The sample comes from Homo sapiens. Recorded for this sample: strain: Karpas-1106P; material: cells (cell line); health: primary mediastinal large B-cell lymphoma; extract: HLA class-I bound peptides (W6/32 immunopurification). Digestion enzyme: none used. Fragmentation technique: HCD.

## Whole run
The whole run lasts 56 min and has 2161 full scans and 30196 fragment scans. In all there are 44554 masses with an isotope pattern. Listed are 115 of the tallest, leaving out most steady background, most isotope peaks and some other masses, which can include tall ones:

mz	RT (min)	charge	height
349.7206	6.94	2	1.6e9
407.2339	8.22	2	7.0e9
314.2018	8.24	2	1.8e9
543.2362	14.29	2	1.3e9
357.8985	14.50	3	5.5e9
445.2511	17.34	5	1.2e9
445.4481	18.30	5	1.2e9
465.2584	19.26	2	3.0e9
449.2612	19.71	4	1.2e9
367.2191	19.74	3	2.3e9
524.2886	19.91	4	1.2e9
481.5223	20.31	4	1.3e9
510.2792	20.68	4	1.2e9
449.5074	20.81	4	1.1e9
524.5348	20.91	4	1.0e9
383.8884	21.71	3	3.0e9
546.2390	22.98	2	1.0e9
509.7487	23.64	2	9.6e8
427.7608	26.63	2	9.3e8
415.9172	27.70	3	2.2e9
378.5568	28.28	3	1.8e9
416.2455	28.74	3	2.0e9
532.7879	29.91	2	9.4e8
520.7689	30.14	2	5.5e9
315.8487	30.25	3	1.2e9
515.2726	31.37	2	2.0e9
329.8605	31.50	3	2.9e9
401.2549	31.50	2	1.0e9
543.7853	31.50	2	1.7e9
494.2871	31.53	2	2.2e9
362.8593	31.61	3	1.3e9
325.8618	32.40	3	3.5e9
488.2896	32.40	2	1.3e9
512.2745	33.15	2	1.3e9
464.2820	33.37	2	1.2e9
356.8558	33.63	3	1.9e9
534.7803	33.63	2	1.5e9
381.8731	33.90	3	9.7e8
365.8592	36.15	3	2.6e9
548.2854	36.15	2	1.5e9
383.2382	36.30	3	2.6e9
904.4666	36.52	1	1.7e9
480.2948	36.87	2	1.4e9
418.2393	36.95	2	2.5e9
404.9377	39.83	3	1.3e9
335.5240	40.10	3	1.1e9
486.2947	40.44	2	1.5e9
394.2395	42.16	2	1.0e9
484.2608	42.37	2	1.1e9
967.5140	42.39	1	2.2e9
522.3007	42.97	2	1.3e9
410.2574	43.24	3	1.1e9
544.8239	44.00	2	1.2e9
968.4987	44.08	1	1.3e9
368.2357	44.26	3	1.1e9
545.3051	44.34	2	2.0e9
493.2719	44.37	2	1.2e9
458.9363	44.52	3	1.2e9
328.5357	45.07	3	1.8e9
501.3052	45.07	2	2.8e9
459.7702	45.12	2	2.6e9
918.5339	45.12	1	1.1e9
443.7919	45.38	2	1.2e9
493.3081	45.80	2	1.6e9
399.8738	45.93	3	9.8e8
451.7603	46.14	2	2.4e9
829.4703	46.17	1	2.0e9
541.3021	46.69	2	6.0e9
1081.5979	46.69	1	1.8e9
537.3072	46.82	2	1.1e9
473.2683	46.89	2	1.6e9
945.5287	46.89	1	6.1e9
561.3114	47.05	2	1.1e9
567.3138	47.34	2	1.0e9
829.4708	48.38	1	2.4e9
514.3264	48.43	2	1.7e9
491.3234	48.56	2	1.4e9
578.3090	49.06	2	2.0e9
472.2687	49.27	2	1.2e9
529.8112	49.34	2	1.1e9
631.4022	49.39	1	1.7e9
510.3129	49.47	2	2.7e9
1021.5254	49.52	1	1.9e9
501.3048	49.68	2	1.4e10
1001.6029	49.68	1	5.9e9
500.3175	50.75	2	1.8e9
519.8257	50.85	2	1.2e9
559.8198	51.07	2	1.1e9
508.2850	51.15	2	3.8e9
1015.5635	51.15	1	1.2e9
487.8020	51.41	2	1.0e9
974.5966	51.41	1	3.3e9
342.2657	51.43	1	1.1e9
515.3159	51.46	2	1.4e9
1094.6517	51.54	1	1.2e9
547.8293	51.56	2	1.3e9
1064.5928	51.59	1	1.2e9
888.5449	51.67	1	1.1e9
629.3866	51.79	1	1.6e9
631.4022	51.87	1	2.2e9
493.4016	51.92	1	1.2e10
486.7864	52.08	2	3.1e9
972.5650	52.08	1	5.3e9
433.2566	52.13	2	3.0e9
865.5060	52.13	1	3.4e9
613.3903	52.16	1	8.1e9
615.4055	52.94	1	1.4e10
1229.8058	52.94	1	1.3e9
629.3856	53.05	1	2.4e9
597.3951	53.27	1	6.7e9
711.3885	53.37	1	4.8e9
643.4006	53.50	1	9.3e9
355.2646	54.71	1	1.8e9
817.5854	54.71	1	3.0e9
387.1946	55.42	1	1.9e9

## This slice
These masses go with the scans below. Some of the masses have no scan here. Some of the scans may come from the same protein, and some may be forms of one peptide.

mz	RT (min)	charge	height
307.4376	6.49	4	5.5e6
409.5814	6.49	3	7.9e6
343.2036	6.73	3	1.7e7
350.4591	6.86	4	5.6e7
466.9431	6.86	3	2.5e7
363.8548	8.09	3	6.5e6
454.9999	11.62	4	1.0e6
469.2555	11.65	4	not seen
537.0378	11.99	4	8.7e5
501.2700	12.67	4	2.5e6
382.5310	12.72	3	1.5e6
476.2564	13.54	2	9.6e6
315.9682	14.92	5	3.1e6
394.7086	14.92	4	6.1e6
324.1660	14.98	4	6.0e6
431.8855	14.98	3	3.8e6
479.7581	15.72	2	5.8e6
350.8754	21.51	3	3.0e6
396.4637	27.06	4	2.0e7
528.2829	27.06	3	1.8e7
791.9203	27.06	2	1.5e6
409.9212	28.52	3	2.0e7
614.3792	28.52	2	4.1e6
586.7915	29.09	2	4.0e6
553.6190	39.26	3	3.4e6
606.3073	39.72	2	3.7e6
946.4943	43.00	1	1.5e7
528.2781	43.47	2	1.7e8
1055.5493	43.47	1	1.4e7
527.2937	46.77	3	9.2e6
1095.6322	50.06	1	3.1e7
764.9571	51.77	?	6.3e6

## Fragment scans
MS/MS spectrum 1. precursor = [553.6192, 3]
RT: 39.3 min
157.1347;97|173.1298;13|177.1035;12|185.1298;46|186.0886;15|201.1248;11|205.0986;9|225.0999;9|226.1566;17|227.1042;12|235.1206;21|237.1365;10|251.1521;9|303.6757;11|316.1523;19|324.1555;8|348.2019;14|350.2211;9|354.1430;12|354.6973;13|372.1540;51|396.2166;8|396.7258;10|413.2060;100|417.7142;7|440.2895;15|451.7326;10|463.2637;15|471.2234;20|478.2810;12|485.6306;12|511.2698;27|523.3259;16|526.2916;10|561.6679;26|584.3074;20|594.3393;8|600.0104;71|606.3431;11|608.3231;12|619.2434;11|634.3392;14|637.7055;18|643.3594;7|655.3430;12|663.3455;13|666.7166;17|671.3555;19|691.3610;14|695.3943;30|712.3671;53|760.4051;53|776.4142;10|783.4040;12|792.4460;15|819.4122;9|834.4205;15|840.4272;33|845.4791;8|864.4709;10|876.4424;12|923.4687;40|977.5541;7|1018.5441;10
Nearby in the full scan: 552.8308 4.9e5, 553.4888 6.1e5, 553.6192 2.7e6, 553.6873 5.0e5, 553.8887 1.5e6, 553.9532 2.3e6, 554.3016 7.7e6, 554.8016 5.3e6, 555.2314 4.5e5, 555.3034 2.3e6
Match: PKGFGFGQGAGALVHSE
Assignment confidence: 0.99
From: Cysteine and glycine-rich protein 1 (CSRP1, P21291)
Fragment ions:
186.0886,int GAG
226.1566,b(2)
350.2211,int LVH
354.1430,y(3)-H2O
372.1540,y(3)
471.2234,y(4)
584.3074,y(5)
606.3431,a(6)
634.3392,b(6)
655.3430,y(6)
691.3610,b(7)
712.3671,y(7)
783.4040,y(8)
840.4272,y(9)
876.4424,b(9)

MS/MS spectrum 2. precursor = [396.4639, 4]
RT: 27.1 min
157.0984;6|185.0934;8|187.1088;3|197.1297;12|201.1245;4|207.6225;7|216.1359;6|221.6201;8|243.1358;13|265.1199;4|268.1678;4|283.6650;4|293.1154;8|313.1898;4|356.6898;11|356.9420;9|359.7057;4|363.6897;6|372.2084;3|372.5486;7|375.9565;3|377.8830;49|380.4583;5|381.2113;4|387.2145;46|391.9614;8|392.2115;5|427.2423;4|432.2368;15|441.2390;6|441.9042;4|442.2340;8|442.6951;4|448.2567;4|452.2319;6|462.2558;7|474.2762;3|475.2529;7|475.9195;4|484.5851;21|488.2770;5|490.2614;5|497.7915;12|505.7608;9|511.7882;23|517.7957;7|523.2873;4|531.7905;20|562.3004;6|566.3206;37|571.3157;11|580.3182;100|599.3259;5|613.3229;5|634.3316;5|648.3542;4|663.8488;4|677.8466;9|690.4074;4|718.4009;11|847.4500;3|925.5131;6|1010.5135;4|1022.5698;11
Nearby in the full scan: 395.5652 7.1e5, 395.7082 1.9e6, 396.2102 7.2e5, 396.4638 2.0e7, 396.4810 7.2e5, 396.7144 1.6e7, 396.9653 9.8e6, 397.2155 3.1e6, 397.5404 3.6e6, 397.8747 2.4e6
Match: PSKEPERVVHYEI
Assignment confidence: 0.99
From: NADH dehydrogenase [ubiquinone] 1 beta subcomplex subunit 8, mitochondrial (NDUFB8, O95169)
Fragment ions:
157.0984,b(3)^2
185.0934,b(2)
216.1359,int SK
221.6201,b(4)^2
243.1358,y(2)-H2O
265.1199,int YE-CO
293.1154,int YE
313.1898,b(3)
381.2113,y(9)^3
387.2145,b(10)^3
391.9614,prec-H2O^4
392.2115,prec-NH3^4
442.2340,b(4)
462.2558,b(8)^2
484.5851,b(12)^3
511.7882,b(9)^2
562.3004,y(9)-H2O^2
571.3157,b(10)-H2O^2
580.3182,b(10)^2
718.4009,int PERVVH
1022.5698,b(9)

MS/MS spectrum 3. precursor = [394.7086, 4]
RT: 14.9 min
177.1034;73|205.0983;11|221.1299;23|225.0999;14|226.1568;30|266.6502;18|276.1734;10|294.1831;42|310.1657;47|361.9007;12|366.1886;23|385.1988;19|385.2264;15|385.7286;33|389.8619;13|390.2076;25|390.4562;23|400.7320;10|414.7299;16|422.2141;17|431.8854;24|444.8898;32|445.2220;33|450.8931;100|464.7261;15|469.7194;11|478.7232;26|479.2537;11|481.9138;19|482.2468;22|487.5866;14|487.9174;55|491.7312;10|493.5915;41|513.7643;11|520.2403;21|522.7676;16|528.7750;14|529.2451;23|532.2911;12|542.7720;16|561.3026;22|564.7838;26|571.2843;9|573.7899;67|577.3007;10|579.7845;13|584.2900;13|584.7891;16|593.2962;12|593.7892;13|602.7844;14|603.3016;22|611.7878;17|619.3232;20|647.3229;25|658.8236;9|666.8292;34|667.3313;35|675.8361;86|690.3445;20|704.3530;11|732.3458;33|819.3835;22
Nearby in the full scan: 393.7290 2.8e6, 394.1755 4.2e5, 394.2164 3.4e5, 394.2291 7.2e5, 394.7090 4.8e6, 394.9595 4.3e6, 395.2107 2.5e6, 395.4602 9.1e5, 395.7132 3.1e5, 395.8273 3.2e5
Match: PKGFGRGGAESHTFK
Assignment confidence: 0.99
From: Cysteine-rich protein 1 (CRIP1, P50238)
Fragment ions:
177.1034,int GF-CO
205.0983,int GF
225.0999,int SH
226.1568,b(2)
266.6502,y(4)^2
276.1734,y(2)-H2O
294.1831,y(2)
310.1657,y(5)^2
390.2076,prec-H2O^4
390.4562,prec-NH3^4
414.7299,b(9)^2
431.8854,y(12)^3
450.8931,y(13)^3
479.2537,b(10)^2
493.5915,y(14)^3
513.7643,b(11)-H2O^2
522.7676,b(11)^2
532.2911,y(4)
564.7838,y(11)-H2O^2
573.7899,y(11)^2
619.3232,y(5)
647.3229,y(12)^2
666.8292,y(13)-H2O^2
667.3313,y(13)-H2O^2 M+1
675.8361,y(13)^2

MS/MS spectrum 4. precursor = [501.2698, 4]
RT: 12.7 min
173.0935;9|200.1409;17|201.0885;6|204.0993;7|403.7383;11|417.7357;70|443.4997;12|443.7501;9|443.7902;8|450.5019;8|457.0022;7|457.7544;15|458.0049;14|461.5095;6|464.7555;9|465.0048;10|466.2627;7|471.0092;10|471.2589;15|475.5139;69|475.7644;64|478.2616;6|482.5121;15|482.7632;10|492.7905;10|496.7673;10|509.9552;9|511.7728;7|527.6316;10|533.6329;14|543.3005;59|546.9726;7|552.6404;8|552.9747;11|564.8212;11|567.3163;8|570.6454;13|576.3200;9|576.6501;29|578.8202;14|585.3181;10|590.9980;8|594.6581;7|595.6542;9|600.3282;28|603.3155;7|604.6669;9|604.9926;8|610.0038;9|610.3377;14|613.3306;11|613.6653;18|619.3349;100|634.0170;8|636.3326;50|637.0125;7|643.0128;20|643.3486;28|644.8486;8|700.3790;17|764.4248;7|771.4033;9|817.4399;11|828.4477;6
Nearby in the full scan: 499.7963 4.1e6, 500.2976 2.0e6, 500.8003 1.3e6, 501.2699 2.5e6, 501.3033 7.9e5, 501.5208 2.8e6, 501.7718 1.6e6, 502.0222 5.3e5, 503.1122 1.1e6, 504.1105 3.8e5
Match: TYRRSAVPPGADKKAEAGAG
Assignment confidence: 0.99
From: Small ribosomal subunit protein eS10 (RPS10, P46783)
Fragment ions:
173.0935,int AE-CO
200.1409,int KA
201.0885,int AE
204.0993,y(3)
417.7357,b(7)^2
466.2627,b(8)^2
496.7673,prec-H2O^4
509.9552,b(14)^3
533.6329,b(15)^3
543.3005,b(10)^2
576.6501,b(16)^3
578.8202,b(11)^2
600.3282,b(17)^3
603.3155,y(7)
619.3349,b(18)^3
636.3326,b(12)^2
643.0128,b(19)^3
643.3486,b(19)^3 M+1
700.3790,b(13)^2
764.4248,b(14)^2
817.4399,b(7)-NH3

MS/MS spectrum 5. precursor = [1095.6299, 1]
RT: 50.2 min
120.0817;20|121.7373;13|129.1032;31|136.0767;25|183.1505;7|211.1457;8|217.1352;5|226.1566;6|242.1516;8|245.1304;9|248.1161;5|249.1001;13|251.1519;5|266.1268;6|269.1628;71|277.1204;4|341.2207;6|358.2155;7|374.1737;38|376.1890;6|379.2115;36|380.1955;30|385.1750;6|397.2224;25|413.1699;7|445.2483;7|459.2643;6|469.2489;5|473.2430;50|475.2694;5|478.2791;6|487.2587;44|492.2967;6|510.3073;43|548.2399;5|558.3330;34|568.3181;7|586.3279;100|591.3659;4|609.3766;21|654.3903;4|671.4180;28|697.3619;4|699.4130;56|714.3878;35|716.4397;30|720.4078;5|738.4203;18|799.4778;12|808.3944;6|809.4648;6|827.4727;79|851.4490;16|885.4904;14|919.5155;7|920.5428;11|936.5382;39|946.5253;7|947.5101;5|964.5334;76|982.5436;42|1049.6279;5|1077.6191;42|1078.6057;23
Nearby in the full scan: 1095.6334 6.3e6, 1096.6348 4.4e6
Match: LPFEVLQHI
Assignment confidence: 0.99
From: F-box only protein 30 (FBXO30, Q8TB52)
Fragment ions:
120.0817,immonium F
183.1505,a(2)
211.1457,b(2)
217.1352,int PF-CO
242.1516,int LQ
245.1304,int PF
251.1519,y(2)-H2O
266.1268,int QH
269.1628,y(2)
277.1204,int FE
341.2207,int VLQ
358.2155,b(3)
374.1737,int PFE
376.1890,int FEV
379.2115,y(3)-H2O
397.2224,y(3)
459.2643,a(4)
469.2489,b(4)-H2O
473.2430,int PFEV
478.2791,int VLQH
487.2587,b(4)
492.2967,y(4)-H2O
510.3073,y(4)
558.3330,a(5)
568.3181,b(5)-H2O
586.3279,b(5)
609.3766,y(5)
671.4180,a(6)
699.4130,b(6)
714.3878,int PFEVLQ
720.4078,y(6)-H2O
738.4203,y(6)
799.4778,a(7)
809.4648,b(7)-H2O
827.4727,b(7)
885.4904,y(7)
936.5382,a(8)
946.5253,b(8)-H2O
947.5101,b(8)-NH3
964.5334,b(8)
982.5436,y(8)
1077.6191,prec-H2O
1078.6057,prec-NH3

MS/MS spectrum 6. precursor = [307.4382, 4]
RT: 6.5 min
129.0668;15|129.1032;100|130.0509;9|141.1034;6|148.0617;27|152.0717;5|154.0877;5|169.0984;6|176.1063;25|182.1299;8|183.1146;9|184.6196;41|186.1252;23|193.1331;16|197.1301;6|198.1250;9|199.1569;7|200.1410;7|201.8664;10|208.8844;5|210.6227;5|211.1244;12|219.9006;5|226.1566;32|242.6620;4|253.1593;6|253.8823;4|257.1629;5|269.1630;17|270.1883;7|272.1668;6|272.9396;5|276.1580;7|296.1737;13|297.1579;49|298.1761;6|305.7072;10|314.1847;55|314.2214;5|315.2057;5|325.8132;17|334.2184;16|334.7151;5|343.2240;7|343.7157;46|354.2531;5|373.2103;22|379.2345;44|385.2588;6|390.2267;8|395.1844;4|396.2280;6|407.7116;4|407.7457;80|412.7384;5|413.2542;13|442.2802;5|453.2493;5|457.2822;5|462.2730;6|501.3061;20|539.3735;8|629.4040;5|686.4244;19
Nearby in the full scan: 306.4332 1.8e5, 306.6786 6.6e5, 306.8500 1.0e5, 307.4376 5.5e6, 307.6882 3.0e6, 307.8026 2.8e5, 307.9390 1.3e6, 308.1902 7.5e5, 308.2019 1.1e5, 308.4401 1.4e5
Match: KANVGAGKKPKE
Assignment confidence: 0.99
From: Small ribosomal subunit protein eS24 (RPS24, P62847)
Fragment ions:
129.0668,int GA
130.0509,y(1)-H2O
148.0617,y(1)
182.1299,b(2)-H2O
183.1146,b(2)-NH3
186.1252,int GK
198.1250,b(4)-H2O^2
200.1410,b(2)
226.1566,int KP
253.1593,y(7)^3
257.1629,int AGK
272.1668,y(8)^3
276.1580,y(2)
296.1737,b(3)-H2O
297.1579,b(3)-NH3
314.1847,b(3)
314.2214,int GKK
315.2057,y(5)^2
334.7151,y(6)-H2O^2
343.7157,y(6)^2
354.2531,int KKP
373.2103,y(3)
379.2345,y(7)^2
385.2588,a(4)
396.2280,b(4)-NH3
407.7457,y(8)^2
413.2542,b(4)
453.2493,b(5)-NH3
457.2822,y(9)^2
501.3061,y(4)
629.4040,y(5)
686.4244,y(6)

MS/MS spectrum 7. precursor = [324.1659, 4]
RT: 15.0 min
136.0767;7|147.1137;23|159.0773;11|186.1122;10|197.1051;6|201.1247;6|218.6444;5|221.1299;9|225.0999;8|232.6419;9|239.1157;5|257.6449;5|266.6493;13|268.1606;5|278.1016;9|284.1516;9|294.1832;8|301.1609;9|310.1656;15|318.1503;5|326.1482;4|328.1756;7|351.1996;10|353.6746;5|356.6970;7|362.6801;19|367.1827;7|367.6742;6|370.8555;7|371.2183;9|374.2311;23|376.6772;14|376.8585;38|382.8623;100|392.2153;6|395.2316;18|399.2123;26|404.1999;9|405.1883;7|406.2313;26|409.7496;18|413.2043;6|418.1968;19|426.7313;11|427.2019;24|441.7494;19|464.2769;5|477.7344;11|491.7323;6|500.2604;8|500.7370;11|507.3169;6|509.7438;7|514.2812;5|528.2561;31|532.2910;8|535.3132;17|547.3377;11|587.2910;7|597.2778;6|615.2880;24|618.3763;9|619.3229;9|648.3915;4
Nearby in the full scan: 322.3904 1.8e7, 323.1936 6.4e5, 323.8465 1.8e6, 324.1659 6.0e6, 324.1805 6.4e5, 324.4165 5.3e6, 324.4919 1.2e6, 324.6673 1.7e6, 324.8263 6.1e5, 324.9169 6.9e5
Relative to scan 3, the neutral mass is about 282.17 Da lighter. The peaks in common include scan 3's y(2), y(4), y(4)^2, y(5) and y(5)^2.
Match: FGRGGAESHTFK
Assignment confidence: 0.99
From: Cysteine-rich protein 1 (CRIP1, P50238)
Fragment ions:
147.1137,y(1)
257.6449,y(4)-H2O^2
266.6493,y(4)^2
294.1832,y(2)
301.1609,y(5)-H2O^2
310.1656,y(5)^2
326.1482,int SHT
328.1756,int GRGG
382.8623,y(11)^3
395.2316,y(3)
491.7323,b(10)-H2O^2
500.7370,b(10)^2
514.2812,y(4)-H2O
532.2910,y(4)
619.3229,y(5)

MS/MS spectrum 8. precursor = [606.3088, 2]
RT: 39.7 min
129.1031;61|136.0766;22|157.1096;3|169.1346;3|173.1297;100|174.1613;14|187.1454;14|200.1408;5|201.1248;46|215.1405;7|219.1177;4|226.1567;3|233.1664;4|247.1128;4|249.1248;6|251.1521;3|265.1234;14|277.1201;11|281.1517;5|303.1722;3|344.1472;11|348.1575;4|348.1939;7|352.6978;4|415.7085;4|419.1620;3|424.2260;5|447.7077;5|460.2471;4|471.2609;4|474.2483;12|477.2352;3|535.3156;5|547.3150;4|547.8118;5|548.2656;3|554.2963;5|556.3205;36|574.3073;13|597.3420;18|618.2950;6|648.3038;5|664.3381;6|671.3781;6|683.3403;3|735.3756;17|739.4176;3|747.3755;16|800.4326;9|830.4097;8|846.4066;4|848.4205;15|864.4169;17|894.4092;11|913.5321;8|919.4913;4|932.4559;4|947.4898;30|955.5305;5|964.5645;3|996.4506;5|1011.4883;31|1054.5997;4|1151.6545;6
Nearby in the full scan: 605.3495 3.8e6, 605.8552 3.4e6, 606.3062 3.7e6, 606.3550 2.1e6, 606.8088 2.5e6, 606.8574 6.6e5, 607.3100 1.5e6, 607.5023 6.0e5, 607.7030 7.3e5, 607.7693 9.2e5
Match: SLFEAKGDVM[Oxidation]V
Assignment confidence: 0.99
From: Transcriptional-regulating factor 1 (TRERF1, Q96PN7)
Fragment ions:
173.1297,a(2)
200.1408,int AK
201.1248,b(2)
247.1128,y(2)-H2O
249.1248,int FE-CO
265.1234,y(2)
277.1201,int FE
348.1575,int FEA
348.1939,b(3)
415.7085,b(8)-H2O^2
419.1620,int GDVM[Oxidation]
474.2483,b(9)^2
477.2352,b(4)
574.3073,prec-CH4SO^2
664.3381,y(6)
671.3781,y(7)-CH4SO
735.3756,y(7)
830.4097,b(8)-H2O
846.4066,y(8)-H2O
848.4205,b(8)
864.4169,y(8)
919.4913,a(9)
947.4898,b(9)
1011.4883,y(9)

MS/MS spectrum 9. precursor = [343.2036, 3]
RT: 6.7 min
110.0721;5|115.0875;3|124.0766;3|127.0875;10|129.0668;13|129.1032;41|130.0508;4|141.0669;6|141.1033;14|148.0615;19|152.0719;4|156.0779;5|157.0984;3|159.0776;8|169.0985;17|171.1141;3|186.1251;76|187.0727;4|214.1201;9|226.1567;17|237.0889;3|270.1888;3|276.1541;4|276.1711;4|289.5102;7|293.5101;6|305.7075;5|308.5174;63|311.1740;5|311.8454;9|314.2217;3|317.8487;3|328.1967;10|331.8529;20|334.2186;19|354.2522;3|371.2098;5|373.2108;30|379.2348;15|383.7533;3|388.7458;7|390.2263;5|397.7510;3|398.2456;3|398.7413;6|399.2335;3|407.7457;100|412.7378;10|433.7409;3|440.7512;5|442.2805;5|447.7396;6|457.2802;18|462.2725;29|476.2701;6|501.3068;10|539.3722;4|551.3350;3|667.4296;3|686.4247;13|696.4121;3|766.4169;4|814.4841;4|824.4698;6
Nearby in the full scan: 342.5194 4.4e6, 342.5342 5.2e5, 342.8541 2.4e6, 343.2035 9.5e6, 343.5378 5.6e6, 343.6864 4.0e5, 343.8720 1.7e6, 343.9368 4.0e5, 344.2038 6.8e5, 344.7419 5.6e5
Against scan 6, this peptide measures about 199.13 Da lighter. Recurring here: scan 6's y(1), y(2), y(3), y(4), y(6), y(7)^2, y(8)^2 and y(9)^2. Moved by the same mass: scan 6's b(4) to 214.1201 (b(2) here).
Match: NVGAGKKPKE
Assignment confidence: 0.99
From: Small ribosomal subunit protein eS24 (RPS24, P62847)
Fragment ions:
129.0668,int GA
129.1032,int VG-CO
130.0508,y(1)-H2O
148.0615,y(1)
157.0984,int VG
186.1251,a(2)
214.1201,b(2)
226.1567,int KP
276.1541,y(2)
314.2217,int GKK
328.1967,b(7)^2
354.2522,int KKP
373.2108,y(3)
379.2348,y(7)^2
398.7413,y(8)-H2O^2
399.2335,y(8)-NH3^2
407.7457,y(8)^2
457.2802,y(9)^2
501.3068,y(4)
686.4247,y(6)
814.4841,y(8)

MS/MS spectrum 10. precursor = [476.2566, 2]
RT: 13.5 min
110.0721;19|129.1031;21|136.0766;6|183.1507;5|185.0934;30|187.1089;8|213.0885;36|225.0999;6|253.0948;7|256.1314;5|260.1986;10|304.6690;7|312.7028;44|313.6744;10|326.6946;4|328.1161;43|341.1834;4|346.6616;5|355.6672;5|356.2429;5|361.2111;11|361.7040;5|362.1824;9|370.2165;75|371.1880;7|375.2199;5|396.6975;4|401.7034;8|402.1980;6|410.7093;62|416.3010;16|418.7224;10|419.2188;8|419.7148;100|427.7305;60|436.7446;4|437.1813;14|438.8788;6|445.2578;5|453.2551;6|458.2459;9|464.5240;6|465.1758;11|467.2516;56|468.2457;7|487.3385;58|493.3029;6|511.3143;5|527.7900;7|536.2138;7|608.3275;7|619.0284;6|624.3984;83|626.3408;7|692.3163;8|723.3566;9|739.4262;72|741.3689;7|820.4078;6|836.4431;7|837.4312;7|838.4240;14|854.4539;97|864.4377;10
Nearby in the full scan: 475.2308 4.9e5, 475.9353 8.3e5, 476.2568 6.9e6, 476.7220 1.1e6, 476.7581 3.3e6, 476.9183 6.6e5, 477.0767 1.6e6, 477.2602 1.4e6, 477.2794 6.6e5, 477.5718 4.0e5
Match: PDDHARKI
Assignment confidence: 0.99
From: Tetratricopeptide repeat protein 17 (TTC17, Q96AE7)
Fragment ions:
110.0721,immonium H
185.0934,a(2)
213.0885,b(2)
225.0999,int DH-CO
253.0948,int DH
260.1986,y(2)
312.7028,y(5)^2
328.1161,b(3)
346.6616,b(6)^2
356.2429,int ARK
361.2111,y(6)-H2O^2
361.7040,y(6)-NH3^2
370.2165,y(6)^2
401.7034,b(7)-H2O^2
402.1980,b(7)-NH3^2
410.7093,b(7)^2
416.3010,y(3)
418.7224,y(7)-H2O^2
419.2188,y(7)-NH3^2
427.7305,y(7)^2
437.1813,a(4)
465.1758,b(4)
467.2516,prec-H2O^2
487.3385,y(4)
493.3029,int HARK
536.2138,b(5)
624.3984,y(5)
692.3163,b(6)
739.4262,y(6)
820.4078,b(7)
836.4431,y(7)-H2O
837.4312,y(7)-NH3
854.4539,y(7)

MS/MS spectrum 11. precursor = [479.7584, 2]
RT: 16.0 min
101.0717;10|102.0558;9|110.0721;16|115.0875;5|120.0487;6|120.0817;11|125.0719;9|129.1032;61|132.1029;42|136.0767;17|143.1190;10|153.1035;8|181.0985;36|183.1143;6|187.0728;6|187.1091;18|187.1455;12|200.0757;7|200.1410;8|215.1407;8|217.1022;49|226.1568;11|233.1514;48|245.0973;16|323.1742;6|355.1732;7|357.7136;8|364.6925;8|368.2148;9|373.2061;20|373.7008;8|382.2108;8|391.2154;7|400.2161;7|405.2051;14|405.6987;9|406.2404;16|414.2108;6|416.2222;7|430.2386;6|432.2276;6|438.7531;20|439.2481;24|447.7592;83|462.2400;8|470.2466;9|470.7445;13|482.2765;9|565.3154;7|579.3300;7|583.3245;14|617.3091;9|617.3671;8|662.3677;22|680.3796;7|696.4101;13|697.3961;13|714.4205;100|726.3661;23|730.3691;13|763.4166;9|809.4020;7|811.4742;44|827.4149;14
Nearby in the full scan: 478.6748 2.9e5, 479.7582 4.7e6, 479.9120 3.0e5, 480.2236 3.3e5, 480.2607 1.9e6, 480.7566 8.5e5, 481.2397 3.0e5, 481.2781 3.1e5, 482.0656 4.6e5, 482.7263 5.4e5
Match: M[Oxidation]PPKAGQTI
Assignment confidence: 0.95
From: Nuclear factor related to kappa-B-binding protein (NFRKB, Q6P4R8)
Fragment ions:
101.0717,immonium Q
120.0487,a(1)
132.1029,y(1)
181.0985,b(2)-CH4SO
200.1410,int KA
215.1407,y(2)-H2O
217.1022,a(2)
226.1568,int PK
233.1514,y(2)
245.0973,b(2)
355.1732,b(7)-NH3^2
357.7136,y(7)^2
405.2051,b(8)-H2O^2
405.6987,b(8)-NH3^2
406.2404,y(8)^2
414.2108,b(8)^2
447.7592,prec-CH4SO^2
470.2466,b(4)
482.2765,int PKAGQ
579.3300,int PPKAGQ
583.3245,int PKAGQT
617.3671,y(6)
662.3677,b(7)-CH4SO
696.4101,y(7)-H2O
697.3961,y(7)-NH3
714.4205,y(7)
726.3661,b(7)
763.4166,b(8)-CH4SO
809.4020,b(8)-H2O
811.4742,y(8)
827.4149,b(8)

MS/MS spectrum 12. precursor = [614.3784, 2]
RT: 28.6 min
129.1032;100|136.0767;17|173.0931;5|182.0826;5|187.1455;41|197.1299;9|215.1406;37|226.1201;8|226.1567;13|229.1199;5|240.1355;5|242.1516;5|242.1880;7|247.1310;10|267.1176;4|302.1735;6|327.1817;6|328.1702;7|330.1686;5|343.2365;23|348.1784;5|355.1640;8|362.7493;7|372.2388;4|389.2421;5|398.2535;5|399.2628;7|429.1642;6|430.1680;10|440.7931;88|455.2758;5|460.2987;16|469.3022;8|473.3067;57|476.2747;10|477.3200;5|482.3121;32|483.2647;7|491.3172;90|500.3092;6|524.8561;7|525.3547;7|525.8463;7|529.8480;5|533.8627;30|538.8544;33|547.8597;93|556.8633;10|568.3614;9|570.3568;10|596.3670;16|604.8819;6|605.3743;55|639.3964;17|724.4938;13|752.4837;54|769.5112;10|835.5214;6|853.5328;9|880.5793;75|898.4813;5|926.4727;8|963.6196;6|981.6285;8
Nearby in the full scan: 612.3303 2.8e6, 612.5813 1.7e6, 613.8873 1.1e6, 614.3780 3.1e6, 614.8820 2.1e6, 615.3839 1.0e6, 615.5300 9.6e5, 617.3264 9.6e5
Match: [Acetyl]-AGRKLALKTID
Assignment confidence: 0.99
From: ATP synthase peripheral stalk subunit d, mitochondrial (ATP5PD, O75947)
Fragment ions:
187.1455,int TI-CO
197.1299,int TI-H2O
215.1406,int TI
229.1199,y(2)-H2O
242.1880,int KL
247.1310,y(2)
327.1817,b(3)
330.1686,y(3)-H2O
343.2365,int LKT
348.1784,y(3)
440.7931,b(8)^2
455.2758,b(4)
476.2747,y(4)
482.3121,b(9)-H2O^2
491.3172,b(9)^2
538.8544,b(10)-H2O^2
547.8597,b(10)^2
568.3614,b(5)
605.3743,prec-H2O^2
639.3964,b(6)
752.4837,b(7)
880.5793,b(8)
963.6196,b(9)-H2O
981.6285,b(9)

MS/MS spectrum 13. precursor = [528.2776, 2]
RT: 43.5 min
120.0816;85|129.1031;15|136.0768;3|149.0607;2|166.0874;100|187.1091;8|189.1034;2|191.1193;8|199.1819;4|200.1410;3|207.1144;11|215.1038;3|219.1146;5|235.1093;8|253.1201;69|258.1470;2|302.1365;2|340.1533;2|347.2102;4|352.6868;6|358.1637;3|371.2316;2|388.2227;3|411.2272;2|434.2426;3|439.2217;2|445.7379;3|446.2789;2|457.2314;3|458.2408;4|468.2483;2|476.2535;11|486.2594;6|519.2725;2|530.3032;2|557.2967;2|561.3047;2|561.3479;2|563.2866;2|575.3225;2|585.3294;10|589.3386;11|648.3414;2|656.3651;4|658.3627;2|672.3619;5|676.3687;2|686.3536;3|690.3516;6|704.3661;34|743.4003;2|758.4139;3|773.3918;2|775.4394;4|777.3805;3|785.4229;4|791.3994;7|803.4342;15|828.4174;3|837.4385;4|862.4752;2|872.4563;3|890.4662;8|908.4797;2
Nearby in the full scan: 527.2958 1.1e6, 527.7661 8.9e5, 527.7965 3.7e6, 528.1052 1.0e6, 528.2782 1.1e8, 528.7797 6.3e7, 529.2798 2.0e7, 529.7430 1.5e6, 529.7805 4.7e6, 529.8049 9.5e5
Match: FAKEIDVSF
Assignment confidence: 0.99
From: Ephrin type-B receptor 1 (EPHB1, P54762)
Fragment ions:
120.0816,immonium F
166.0874,y(1)
187.1091,int VS
191.1193,a(2)
200.1410,int AK
215.1038,int DV
219.1146,b(2)
235.1093,y(2)-H2O
253.1201,y(2)
258.1470,int KE
302.1365,int DVS
340.1533,int EID-H2O
347.2102,b(3)
352.6868,b(6)^2
358.1637,int EID
371.2316,int KEI
445.7379,b(8)^2
457.2314,int EIDV
458.2408,b(4)-H2O
476.2535,b(4)
486.2594,int KEID
519.2725,prec-H2O^2
589.3386,b(5)
676.3687,a(6)
686.3536,b(6)-H2O
704.3661,b(6)
775.4394,a(7)
785.4229,b(7)-H2O
803.4342,b(7)
837.4385,y(7)
862.4752,a(8)
872.4563,b(8)-H2O
890.4662,b(8)
908.4797,y(8)

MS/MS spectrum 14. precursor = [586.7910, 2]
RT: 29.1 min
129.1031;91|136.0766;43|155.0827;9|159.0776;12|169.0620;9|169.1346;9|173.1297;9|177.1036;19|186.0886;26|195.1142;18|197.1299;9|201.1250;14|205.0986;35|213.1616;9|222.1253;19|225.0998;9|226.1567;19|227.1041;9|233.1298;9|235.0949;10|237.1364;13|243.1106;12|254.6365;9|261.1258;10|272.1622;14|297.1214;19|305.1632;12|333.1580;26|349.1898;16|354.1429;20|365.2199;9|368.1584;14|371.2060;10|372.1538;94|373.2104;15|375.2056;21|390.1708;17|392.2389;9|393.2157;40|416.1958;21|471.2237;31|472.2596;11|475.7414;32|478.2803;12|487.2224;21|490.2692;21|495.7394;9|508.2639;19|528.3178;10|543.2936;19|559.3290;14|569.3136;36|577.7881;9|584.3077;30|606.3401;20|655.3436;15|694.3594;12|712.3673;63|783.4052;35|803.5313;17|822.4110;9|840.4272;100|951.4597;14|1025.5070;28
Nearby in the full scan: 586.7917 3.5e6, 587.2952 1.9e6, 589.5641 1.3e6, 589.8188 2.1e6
Relative to scan 1, this peptide measures about 486.27 Da lighter. The peaks in common include scan 1's y(3), y(4), y(5), y(6), y(7), y(8) and y(9). Moved by the same mass: scan 1's b(7) to 205.0986 (b(2) here).
Match: FGQGAGALVHSE
Assignment confidence: 0.99
From: Cysteine and glycine-rich protein 1 (CSRP1, P21291)
Fragment ions:
177.1036,a(2)
186.0886,int GQ
205.0986,b(2)
213.1616,int LV
225.0998,int HS
235.0949,y(2)
237.1364,int VH
243.1106,int GQG
305.1632,a(3)
333.1580,b(3)
354.1429,y(3)-H2O
372.1538,y(3)
471.2237,y(4)
475.7414,y(10)-H2O^2
577.7881,prec-H2O^2
584.3077,y(5)
655.3436,y(6)
694.3594,y(7)-H2O
712.3673,y(7)
783.4052,y(8)
822.4110,y(9)-H2O
840.4272,y(9)
951.4597,y(10)-NH3

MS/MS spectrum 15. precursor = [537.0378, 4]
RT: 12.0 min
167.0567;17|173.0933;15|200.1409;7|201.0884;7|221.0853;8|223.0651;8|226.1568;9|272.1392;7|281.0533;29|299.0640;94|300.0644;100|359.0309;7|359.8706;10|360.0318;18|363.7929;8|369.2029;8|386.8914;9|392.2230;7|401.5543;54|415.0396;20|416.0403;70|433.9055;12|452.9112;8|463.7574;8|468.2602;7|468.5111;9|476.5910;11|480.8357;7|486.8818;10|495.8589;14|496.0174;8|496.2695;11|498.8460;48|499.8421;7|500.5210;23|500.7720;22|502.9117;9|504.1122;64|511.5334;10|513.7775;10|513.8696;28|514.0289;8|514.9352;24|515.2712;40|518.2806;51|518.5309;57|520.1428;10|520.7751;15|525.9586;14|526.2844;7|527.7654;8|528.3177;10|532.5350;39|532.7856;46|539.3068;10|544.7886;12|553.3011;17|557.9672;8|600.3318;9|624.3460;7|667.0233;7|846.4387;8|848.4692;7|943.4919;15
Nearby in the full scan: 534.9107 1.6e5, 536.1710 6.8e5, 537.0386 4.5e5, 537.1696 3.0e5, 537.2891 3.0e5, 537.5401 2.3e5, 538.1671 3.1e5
Match: RDTYRRSAVPPGADKKAEAG
Assignment confidence: 0.90
From: Small ribosomal subunit protein eS10 (RPS10, P46783)
Fragment ions:
272.1392,b(2)
369.2029,b(9)^3
401.5543,b(10)^3
433.9055,b(11)^3
452.9112,b(12)^3
476.5910,b(13)^3
514.9352,b(14)^3
515.2712,b(14)^3 M+1
520.7751,y(11)^2
532.5350,prec-H2O^4
532.7856,prec-NH3^4
544.7886,b(9)-NH3^2
553.3011,b(9)^2
600.3318,b(16)^3
667.0233,b(18)^3
846.4387,y(9)
943.4919,y(10)

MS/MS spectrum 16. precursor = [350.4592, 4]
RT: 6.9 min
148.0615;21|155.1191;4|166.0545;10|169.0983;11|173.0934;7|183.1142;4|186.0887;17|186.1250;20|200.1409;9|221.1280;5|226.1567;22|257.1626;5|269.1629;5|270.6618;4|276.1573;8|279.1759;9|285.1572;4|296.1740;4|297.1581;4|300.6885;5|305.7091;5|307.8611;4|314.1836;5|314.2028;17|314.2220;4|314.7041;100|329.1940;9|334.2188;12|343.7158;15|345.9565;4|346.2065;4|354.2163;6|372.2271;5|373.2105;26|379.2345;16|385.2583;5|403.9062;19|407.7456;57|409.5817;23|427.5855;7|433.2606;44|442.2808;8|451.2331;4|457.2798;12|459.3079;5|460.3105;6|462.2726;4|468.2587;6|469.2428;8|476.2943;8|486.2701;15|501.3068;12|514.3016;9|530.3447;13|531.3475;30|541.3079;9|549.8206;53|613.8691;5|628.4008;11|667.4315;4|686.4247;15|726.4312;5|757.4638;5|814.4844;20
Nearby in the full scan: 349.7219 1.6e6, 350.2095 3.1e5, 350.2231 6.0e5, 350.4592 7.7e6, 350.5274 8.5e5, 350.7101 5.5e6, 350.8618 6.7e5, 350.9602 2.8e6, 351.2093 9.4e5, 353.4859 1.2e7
Compared with scan 6, this peptide measures about 172.08 Da heavier. Shared peaks include that scan's y(2), y(3), y(4), y(6), y(6)^2, y(7)^2, y(8)^2 and y(9)^2. Moved by the same mass: that scan's b(2) to 372.2271 (b(4) here), b(3) to 486.2701 (b(5) here).
Match: TAKANVGAGKKPKE
Assignment confidence: 0.99
From: Small ribosomal subunit protein eS24 (RPS24, P62847)
Fragment ions:
148.0615,y(1)
173.0934,b(2)
186.0887,int AN
186.1250,int GK
200.1409,int AK
226.1567,int KP
257.1626,int AGK
276.1573,y(2)
285.1572,int ANV
314.1836,int KAN
314.2220,int GKK
343.7158,y(6)^2
345.9565,prec-H2O^4
346.2065,prec-NH3^4
354.2163,b(4)-H2O
372.2271,b(4)
373.2105,y(3)
379.2345,y(7)^2
385.2583,int AGKK
407.7456,y(8)^2
409.5817,y(12)^3
433.2606,y(13)^3
457.2798,y(9)^2
468.2587,b(5)-H2O
469.2428,b(5)-NH3
486.2701,b(5)
501.3068,y(4)
514.3016,y(10)^2
541.3079,y(11)-NH3^2
549.8206,y(11)^2
613.8691,y(12)^2
686.4247,y(6)
757.4638,y(7)
814.4844,y(8)

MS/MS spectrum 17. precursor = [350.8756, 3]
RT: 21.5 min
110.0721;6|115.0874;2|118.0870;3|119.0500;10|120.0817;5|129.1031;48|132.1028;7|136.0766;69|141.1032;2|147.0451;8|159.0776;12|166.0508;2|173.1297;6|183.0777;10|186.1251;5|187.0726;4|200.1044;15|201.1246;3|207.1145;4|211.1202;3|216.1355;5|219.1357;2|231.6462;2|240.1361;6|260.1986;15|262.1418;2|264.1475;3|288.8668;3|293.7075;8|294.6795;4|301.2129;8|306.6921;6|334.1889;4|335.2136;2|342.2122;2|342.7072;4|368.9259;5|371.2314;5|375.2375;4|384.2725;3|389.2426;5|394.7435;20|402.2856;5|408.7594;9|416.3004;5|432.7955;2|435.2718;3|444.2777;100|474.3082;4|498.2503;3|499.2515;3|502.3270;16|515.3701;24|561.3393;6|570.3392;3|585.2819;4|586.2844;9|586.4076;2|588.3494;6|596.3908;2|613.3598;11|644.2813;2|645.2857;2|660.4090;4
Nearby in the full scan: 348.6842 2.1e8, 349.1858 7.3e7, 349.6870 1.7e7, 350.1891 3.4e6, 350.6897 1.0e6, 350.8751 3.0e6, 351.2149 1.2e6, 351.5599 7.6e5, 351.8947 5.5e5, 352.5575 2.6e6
Match: YARVSVRTV
Assignment confidence: 0.99
From: Tyrosine-protein phosphatase non-receptor type 13 (PTPN13, Q12923)
Fragment ions:
118.0870,y(1)
136.0766,immonium Y
201.1246,y(2)-H2O
207.1145,a(2)
219.1357,y(2)
375.2375,y(3)
408.7594,y(7)^2
435.2718,y(8)-H2O^2
444.2777,y(8)^2
474.3082,y(4)
561.3393,y(5)
660.4090,y(6)

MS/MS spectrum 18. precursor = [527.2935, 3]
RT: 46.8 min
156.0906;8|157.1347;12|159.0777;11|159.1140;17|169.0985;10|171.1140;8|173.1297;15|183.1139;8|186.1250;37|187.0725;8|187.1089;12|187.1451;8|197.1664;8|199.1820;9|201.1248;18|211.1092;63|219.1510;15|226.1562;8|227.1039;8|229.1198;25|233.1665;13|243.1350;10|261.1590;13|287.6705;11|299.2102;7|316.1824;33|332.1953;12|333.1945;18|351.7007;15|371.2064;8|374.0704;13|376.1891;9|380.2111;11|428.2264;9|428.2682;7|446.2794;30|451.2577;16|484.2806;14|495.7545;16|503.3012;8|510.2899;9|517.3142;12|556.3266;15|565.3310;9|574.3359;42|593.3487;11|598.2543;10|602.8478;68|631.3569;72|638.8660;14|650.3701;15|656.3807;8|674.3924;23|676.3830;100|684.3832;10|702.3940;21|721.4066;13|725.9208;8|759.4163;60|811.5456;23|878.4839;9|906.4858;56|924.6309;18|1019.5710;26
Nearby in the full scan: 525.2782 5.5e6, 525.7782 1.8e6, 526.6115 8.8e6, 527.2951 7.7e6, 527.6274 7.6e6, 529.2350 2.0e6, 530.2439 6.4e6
Match: [Acetyl]-SVFGKLFGAGGGKAGKG
Assignment confidence: 0.99
From: Charged multivesicular body protein 4b (CHMP4B, Q9H444)
Fragment ions:
186.1250,y(2)-H2O
187.1089,y(2)-NH3
201.1248,a(2)
211.1092,b(2)-H2O
229.1198,b(2)
261.1590,y(3)
287.6705,y(7)^2
299.2102,int GKL
316.1824,y(8)^2
332.1953,y(4)
333.1945,int FGK
351.7007,y(9)^2
376.1891,b(3)
380.2111,y(10)^2
446.2794,int FGKL
451.2577,y(15)^3
484.2806,y(16)^3
510.2899,y(12)^2
517.3142,y(6)
574.3359,y(7)
602.8478,y(14)^2
631.3569,y(8)
656.3807,b(6)-H2O
674.3924,b(6)
676.3830,y(15)^2
702.3940,y(9)
725.9208,y(16)^2
759.4163,y(10)
878.4839,b(8)
906.4858,y(11)
1019.5710,y(12)

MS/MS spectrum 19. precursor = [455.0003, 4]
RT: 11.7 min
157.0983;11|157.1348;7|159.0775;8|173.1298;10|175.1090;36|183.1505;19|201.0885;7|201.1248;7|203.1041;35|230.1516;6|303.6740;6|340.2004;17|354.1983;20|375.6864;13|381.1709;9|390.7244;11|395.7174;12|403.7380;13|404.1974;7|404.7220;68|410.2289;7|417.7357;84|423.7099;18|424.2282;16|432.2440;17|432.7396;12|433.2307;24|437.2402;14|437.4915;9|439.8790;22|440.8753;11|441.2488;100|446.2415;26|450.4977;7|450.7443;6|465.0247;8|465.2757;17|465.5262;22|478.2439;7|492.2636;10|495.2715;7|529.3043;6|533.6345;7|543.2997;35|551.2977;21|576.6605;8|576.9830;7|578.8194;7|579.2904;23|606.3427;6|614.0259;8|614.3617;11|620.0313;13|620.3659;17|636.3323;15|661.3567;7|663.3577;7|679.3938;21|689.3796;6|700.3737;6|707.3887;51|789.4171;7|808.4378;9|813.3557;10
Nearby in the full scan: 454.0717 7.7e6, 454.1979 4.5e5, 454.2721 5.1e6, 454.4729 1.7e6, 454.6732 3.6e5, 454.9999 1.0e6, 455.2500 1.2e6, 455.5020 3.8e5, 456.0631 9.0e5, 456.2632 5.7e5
Against scan 4, this peptide measures about 185.08 Da lighter. Recurring here: that scan's b(7)^2, b(10)^2, b(11)^2, b(12)^2, b(13)^2 and b(15)^3.
Match: TYRRSAVPPGADKKAEA
Assignment confidence: 0.90
From: Small ribosomal subunit protein eS10 (RPS10, P46783)
Fragment ions:
201.0885,y(2)-H2O
404.1974,b(3)-NH3
417.7357,b(7)^2
450.4977,prec-H2O^4
450.7443,prec-NH3^4
492.2636,y(10)^2
529.3043,y(5)-NH3
533.6345,b(15)^3
543.2997,b(10)^2
578.8194,b(11)^2
636.3323,b(12)^2
661.3567,y(6)
700.3737,b(13)^2
789.4171,y(8)

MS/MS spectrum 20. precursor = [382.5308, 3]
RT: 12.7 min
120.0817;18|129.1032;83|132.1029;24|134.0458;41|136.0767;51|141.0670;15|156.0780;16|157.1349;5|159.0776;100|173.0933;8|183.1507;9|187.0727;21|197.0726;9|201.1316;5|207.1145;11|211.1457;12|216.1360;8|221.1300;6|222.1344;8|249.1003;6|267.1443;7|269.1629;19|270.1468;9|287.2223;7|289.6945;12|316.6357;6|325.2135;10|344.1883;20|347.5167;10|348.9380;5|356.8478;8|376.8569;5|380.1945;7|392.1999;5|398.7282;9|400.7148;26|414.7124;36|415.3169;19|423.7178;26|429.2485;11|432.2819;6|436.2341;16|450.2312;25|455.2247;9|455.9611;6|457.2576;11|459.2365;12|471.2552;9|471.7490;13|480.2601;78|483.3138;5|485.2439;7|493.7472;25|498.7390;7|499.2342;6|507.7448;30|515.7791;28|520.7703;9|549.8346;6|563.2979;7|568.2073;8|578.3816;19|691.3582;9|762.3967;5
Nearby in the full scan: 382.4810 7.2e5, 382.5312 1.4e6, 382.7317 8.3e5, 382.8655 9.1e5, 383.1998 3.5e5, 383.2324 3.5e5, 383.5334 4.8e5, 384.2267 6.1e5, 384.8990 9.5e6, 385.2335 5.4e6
Match: DAYRDKQHI
Assignment confidence: 0.99
From: Tetratricopeptide repeat protein 17 (TTC17, Q96AE7)
Fragment ions:
132.1029,y(1)
136.0767,immonium Y
159.0776,a(2)
187.0727,b(2)
269.1629,y(2)
344.1883,y(8)^3
376.8569,prec-NH3^3
380.1945,y(3)-NH3
398.7282,y(6)^2
471.2552,y(7)-H2O^2
471.7490,y(7)-NH3^2
480.2601,y(7)^2
498.7390,b(8)-H2O^2
499.2342,b(8)-NH3^2
507.7448,b(8)^2
515.7791,y(8)^2
563.2979,int YRDK

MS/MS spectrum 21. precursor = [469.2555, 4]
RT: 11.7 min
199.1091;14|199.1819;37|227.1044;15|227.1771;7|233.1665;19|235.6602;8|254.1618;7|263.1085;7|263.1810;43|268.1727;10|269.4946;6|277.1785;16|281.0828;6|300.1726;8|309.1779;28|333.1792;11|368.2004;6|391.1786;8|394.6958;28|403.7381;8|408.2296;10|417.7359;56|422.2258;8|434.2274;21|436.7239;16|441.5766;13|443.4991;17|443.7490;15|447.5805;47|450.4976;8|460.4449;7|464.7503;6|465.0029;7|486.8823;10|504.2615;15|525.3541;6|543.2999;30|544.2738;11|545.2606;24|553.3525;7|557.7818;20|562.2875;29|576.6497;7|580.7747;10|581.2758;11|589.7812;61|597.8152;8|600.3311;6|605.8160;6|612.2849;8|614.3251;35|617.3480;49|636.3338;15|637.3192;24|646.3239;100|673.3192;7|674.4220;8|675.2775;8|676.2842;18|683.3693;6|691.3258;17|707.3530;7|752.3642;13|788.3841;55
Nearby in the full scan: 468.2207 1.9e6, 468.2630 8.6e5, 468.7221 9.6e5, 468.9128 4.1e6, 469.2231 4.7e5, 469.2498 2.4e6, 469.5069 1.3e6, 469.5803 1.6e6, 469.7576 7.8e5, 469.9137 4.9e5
Against scan 19, this peptide measures about 57.02 Da heavier. The peaks in common include that scan's b(7)^2, b(10)^2 and b(12)^2.
Match: TYRRSAVPPGADKKAEAG
Assignment confidence: 0.90
From: Small ribosomal subunit protein eS10 (RPS10, P46783)
Fragment ions:
368.2004,b(6)^2
417.7359,b(7)^2
464.7503,prec-H2O^4
465.0029,prec-NH3^4
543.2999,b(10)^2
576.6497,b(16)^3
600.3311,b(17)^3
636.3338,b(12)^2

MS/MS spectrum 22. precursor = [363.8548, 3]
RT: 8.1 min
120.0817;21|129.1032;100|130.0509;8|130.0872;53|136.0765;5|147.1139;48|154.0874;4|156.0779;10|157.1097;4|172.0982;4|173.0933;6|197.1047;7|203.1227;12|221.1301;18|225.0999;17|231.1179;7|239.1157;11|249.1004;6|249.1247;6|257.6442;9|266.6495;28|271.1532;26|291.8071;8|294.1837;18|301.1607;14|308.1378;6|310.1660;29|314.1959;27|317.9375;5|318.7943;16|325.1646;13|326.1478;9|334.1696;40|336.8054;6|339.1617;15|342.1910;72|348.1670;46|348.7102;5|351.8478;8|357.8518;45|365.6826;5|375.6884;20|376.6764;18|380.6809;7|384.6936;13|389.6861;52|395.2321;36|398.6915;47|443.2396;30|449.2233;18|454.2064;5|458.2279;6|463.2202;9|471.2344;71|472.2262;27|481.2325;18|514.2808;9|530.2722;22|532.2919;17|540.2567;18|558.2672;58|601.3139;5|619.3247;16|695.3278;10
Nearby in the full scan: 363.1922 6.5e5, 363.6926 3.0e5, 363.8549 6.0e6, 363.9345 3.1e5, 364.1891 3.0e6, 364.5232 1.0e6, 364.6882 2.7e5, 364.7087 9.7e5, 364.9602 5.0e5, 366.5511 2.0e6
Against scan 7, this peptide measures about 204.09 Da lighter. Shared peaks include scan 7's y(1), y(2), y(3), y(4), y(4)^2, y(5) and y(5)^2. Shifted by that mass, divided by the ion's charge: scan 7's b(10)^2 to 398.6915 (b(8)^2 here).
Match: RGGAESHTFK
Assignment confidence: 0.99
From: Cysteine-rich protein 1 (CRIP1, P50238)
Fragment ions:
120.0817,immonium F
129.1032,y(1)-H2O
130.0872,y(1)-NH3
147.1139,y(1)
197.1047,b(2)-NH3
221.1301,int TF-CO
225.0999,int SH
239.1157,int HT
249.1247,int TF
257.6442,y(4)-H2O^2
266.6495,y(4)^2
271.1532,b(3)
294.1837,y(2)
301.1607,y(5)-H2O^2
308.1378,int SHT-H2O
310.1660,y(5)^2
314.1959,a(4)
325.1646,b(4)-NH3
326.1478,int SHT
339.1617,b(7)-H2O^2
342.1910,b(4)
348.1670,b(7)^2
357.8518,prec-H2O^3
365.6826,y(6)-H2O^2
389.6861,b(8)-H2O^2
395.2321,y(3)
398.6915,b(8)^2
443.2396,a(5)
454.2064,b(5)-NH3
458.2279,y(9)-H2O^2
463.2202,b(9)-H2O^2
471.2344,b(5)
472.2262,b(9)^2
514.2808,y(4)-H2O
530.2722,a(6)
532.2919,y(4)
540.2567,b(6)-H2O
558.2672,b(6)
601.3139,y(5)-H2O
619.3247,y(5)
695.3278,b(7)

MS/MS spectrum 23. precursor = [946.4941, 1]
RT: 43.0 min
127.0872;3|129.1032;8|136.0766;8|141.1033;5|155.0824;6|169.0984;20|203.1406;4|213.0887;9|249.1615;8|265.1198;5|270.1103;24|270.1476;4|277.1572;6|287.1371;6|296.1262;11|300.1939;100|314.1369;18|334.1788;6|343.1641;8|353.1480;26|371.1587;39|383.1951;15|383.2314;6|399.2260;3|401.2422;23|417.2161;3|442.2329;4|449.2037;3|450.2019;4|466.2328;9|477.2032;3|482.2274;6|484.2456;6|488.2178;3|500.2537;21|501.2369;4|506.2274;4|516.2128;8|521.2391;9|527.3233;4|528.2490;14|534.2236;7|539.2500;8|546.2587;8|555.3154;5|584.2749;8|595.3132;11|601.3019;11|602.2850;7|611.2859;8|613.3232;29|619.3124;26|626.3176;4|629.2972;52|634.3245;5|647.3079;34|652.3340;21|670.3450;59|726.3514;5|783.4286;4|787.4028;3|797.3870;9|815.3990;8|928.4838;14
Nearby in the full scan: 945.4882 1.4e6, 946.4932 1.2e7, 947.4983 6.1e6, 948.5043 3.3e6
Match: YLGPDTPAL
Assignment confidence: 0.50
Other contenders: YIGPDTPAL [0.50]
From: Atrophin-1 (ATN1, P54259) (or a close relative)
Fragment ions for the leading candidate:
127.0872,int GP-CO
136.0766,immonium Y
141.1033,int PA-CO
155.0824,int GP
169.0984,int PA
203.1406,y(2)
213.0887,int PD
249.1615,a(2)
270.1103,int GPD
270.1476,int TPA
277.1572,b(2)
296.1262,int PDT-H2O
300.1939,y(3)
314.1369,int PDT
334.1788,b(3)
371.1587,int GPDT
383.1951,int LGPD
383.2314,y(4)-H2O
401.2422,y(4)
482.2274,int PDTPA
528.2490,b(5)-H2O
546.2587,b(5)
595.3132,y(6)-H2O
613.3232,y(6)
619.3124,a(6)
629.2972,b(6)-H2O
647.3079,b(6)
652.3340,y(7)-H2O
670.3450,y(7)
726.3514,b(7)-H2O
783.4286,y(8)
787.4028,a(8)
797.3870,b(8)-H2O
815.3990,b(8)
928.4838,prec-H2O

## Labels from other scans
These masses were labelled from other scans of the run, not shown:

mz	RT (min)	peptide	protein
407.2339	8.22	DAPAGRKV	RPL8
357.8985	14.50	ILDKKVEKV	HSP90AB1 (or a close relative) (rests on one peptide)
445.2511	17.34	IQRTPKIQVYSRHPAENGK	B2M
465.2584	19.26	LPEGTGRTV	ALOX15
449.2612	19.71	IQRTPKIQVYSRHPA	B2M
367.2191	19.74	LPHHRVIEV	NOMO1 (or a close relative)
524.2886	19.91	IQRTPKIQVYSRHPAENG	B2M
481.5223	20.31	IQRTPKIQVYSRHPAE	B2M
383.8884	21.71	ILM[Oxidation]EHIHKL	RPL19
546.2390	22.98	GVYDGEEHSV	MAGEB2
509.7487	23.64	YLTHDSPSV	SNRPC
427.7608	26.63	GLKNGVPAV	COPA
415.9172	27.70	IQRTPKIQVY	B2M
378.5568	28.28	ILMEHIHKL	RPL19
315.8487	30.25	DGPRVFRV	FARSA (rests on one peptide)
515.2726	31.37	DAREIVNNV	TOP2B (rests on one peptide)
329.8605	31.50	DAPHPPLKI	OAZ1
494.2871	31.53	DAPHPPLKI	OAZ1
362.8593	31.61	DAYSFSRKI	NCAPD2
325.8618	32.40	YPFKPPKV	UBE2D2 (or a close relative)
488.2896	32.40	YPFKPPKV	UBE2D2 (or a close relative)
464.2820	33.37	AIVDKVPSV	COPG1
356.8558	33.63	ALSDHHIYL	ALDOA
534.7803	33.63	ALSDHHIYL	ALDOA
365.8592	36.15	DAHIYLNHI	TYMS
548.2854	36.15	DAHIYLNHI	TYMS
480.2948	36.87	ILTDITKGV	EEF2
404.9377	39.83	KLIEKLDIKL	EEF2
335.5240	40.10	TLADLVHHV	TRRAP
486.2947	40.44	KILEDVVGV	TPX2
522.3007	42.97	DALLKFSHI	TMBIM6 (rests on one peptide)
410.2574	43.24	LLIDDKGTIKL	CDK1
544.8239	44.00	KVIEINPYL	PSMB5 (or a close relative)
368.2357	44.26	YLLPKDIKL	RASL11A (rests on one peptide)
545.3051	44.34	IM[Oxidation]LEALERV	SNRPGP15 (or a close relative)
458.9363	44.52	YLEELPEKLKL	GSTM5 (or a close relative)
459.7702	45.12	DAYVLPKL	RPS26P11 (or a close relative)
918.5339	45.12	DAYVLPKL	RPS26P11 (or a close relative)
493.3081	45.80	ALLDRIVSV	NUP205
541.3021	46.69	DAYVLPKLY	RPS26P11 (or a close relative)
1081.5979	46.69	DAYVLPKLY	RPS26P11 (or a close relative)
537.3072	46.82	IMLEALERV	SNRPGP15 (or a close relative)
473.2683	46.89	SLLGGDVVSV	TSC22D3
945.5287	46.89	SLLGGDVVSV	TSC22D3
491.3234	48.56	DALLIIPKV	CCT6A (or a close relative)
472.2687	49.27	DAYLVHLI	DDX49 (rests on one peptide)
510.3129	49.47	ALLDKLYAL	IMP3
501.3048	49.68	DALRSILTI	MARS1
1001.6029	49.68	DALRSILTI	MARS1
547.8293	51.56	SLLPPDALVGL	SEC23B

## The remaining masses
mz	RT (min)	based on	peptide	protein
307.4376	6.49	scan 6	KANVGAGKKPKE	RPS24
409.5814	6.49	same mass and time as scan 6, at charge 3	KANVGAGKKPKE	RPS24
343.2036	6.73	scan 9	NVGAGKKPKE	RPS24
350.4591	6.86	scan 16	TAKANVGAGKKPKE	RPS24
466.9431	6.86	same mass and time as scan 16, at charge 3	TAKANVGAGKKPKE	RPS24
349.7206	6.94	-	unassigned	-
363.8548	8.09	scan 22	RGGAESHTFK	CRIP1
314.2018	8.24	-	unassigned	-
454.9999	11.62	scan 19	TYRRSAVPPGADKKAEA	RPS10
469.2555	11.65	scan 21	TYRRSAVPPGADKKAEAG	RPS10
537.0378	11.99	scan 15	RDTYRRSAVPPGADKKAEAG	RPS10
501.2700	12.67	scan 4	TYRRSAVPPGADKKAEAGAG	RPS10
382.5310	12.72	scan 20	DAYRDKQHI	TTC17
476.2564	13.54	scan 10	PDDHARKI	TTC17
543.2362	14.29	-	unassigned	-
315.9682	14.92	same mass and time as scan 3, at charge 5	PKGFGRGGAESHTFK	CRIP1
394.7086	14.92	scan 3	PKGFGRGGAESHTFK	CRIP1
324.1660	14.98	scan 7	FGRGGAESHTFK	CRIP1
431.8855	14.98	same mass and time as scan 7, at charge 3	FGRGGAESHTFK	CRIP1
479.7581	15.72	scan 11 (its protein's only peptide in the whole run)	M[Oxidation]PPKAGQTI	NFRKB (rests on one peptide)
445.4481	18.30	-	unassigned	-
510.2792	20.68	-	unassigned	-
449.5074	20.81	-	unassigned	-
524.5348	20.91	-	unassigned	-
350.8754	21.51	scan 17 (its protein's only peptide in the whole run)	YARVSVRTV	PTPN13 (rests on one peptide)
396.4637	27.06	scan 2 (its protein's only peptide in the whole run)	PSKEPERVVHYEI	NDUFB8 (rests on one peptide)
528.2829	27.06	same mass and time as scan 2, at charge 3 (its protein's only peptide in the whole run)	PSKEPERVVHYEI	NDUFB8 (rests on one peptide)
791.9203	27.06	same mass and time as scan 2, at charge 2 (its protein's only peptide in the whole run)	PSKEPERVVHYEI	NDUFB8 (rests on one peptide)
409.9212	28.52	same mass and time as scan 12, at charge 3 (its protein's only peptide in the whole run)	[Acetyl]-AGRKLALKTID	ATP5PD (rests on one peptide)
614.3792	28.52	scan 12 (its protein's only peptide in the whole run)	[Acetyl]-AGRKLALKTID	ATP5PD (rests on one peptide)
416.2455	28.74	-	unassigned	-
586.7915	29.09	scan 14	FGQGAGALVHSE	CSRP1
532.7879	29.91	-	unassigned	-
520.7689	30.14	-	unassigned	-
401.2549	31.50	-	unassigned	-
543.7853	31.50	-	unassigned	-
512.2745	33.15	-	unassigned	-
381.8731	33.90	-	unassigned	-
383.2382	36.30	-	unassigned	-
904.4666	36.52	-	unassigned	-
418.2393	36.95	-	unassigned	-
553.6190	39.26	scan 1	PKGFGFGQGAGALVHSE	CSRP1
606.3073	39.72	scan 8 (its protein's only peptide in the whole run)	SLFEAKGDVM[Oxidation]V	TRERF1 (rests on one peptide)
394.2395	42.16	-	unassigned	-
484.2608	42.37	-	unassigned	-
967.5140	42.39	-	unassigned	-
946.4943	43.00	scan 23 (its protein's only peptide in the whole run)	YLGPDTPAL (I or L uncertain)	ATN1 (or a close relative) (rests on one peptide)
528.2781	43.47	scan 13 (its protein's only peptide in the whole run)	FAKEIDVSF	EPHB1 (rests on one peptide)
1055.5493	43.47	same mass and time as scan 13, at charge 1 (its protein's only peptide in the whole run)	FAKEIDVSF	EPHB1 (rests on one peptide)
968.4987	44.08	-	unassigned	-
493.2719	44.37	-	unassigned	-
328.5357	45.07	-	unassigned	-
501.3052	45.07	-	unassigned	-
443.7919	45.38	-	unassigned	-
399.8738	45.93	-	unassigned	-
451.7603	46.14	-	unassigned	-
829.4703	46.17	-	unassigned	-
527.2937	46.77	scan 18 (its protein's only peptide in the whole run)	[Acetyl]-SVFGKLFGAGGGKAGKG	CHMP4B (rests on one peptide)
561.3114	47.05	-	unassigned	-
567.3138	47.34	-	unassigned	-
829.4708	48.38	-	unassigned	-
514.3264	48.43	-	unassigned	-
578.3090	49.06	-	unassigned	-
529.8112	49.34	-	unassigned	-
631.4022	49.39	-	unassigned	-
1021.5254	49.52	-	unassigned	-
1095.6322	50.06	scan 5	LPFEVLQHI	FBXO30
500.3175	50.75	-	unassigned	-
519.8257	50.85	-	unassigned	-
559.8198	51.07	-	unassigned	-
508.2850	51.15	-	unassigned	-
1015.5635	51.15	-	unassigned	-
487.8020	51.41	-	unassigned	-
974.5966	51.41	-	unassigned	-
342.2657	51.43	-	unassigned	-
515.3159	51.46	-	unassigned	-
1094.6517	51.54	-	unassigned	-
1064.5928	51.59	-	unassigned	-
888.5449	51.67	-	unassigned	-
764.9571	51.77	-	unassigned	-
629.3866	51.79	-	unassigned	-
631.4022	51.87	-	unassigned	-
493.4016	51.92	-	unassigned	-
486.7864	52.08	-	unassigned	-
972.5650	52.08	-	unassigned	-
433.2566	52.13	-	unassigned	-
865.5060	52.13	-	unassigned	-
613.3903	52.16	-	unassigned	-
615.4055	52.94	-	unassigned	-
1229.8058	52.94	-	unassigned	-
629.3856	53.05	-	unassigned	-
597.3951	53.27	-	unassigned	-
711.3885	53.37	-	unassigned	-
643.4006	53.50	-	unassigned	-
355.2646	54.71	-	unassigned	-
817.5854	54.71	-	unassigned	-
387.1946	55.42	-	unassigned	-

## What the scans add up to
- Scans 1 and 14: 2 peptides of Cysteine and glycine-rich protein 1 (CSRP1, P21291). These scans cover residues 177-193 of its 193 residues.
- Scans 3, 7 and 22: 3 peptides of Cysteine-rich protein 1 (CRIP1, P50238). These scans cover residues 63-77 of its 77 residues.
- Scans 4, 15, 19 and 21: 4 peptides of Small ribosomal subunit protein eS10 (RPS10, P46783). These scans cover residues 124-145 of its 165 residues.
- Scans 6, 9 and 16: 3 peptides of Small ribosomal subunit protein eS24 (RPS24, P62847). These scans cover residues 120-133 of its 133 residues.
- Scans 10 and 20: 2 peptides of Tetratricopeptide repeat protein 17 (TTC17, Q96AE7). These scans cover residues 490-498 and 581-588 of its 1141 residues.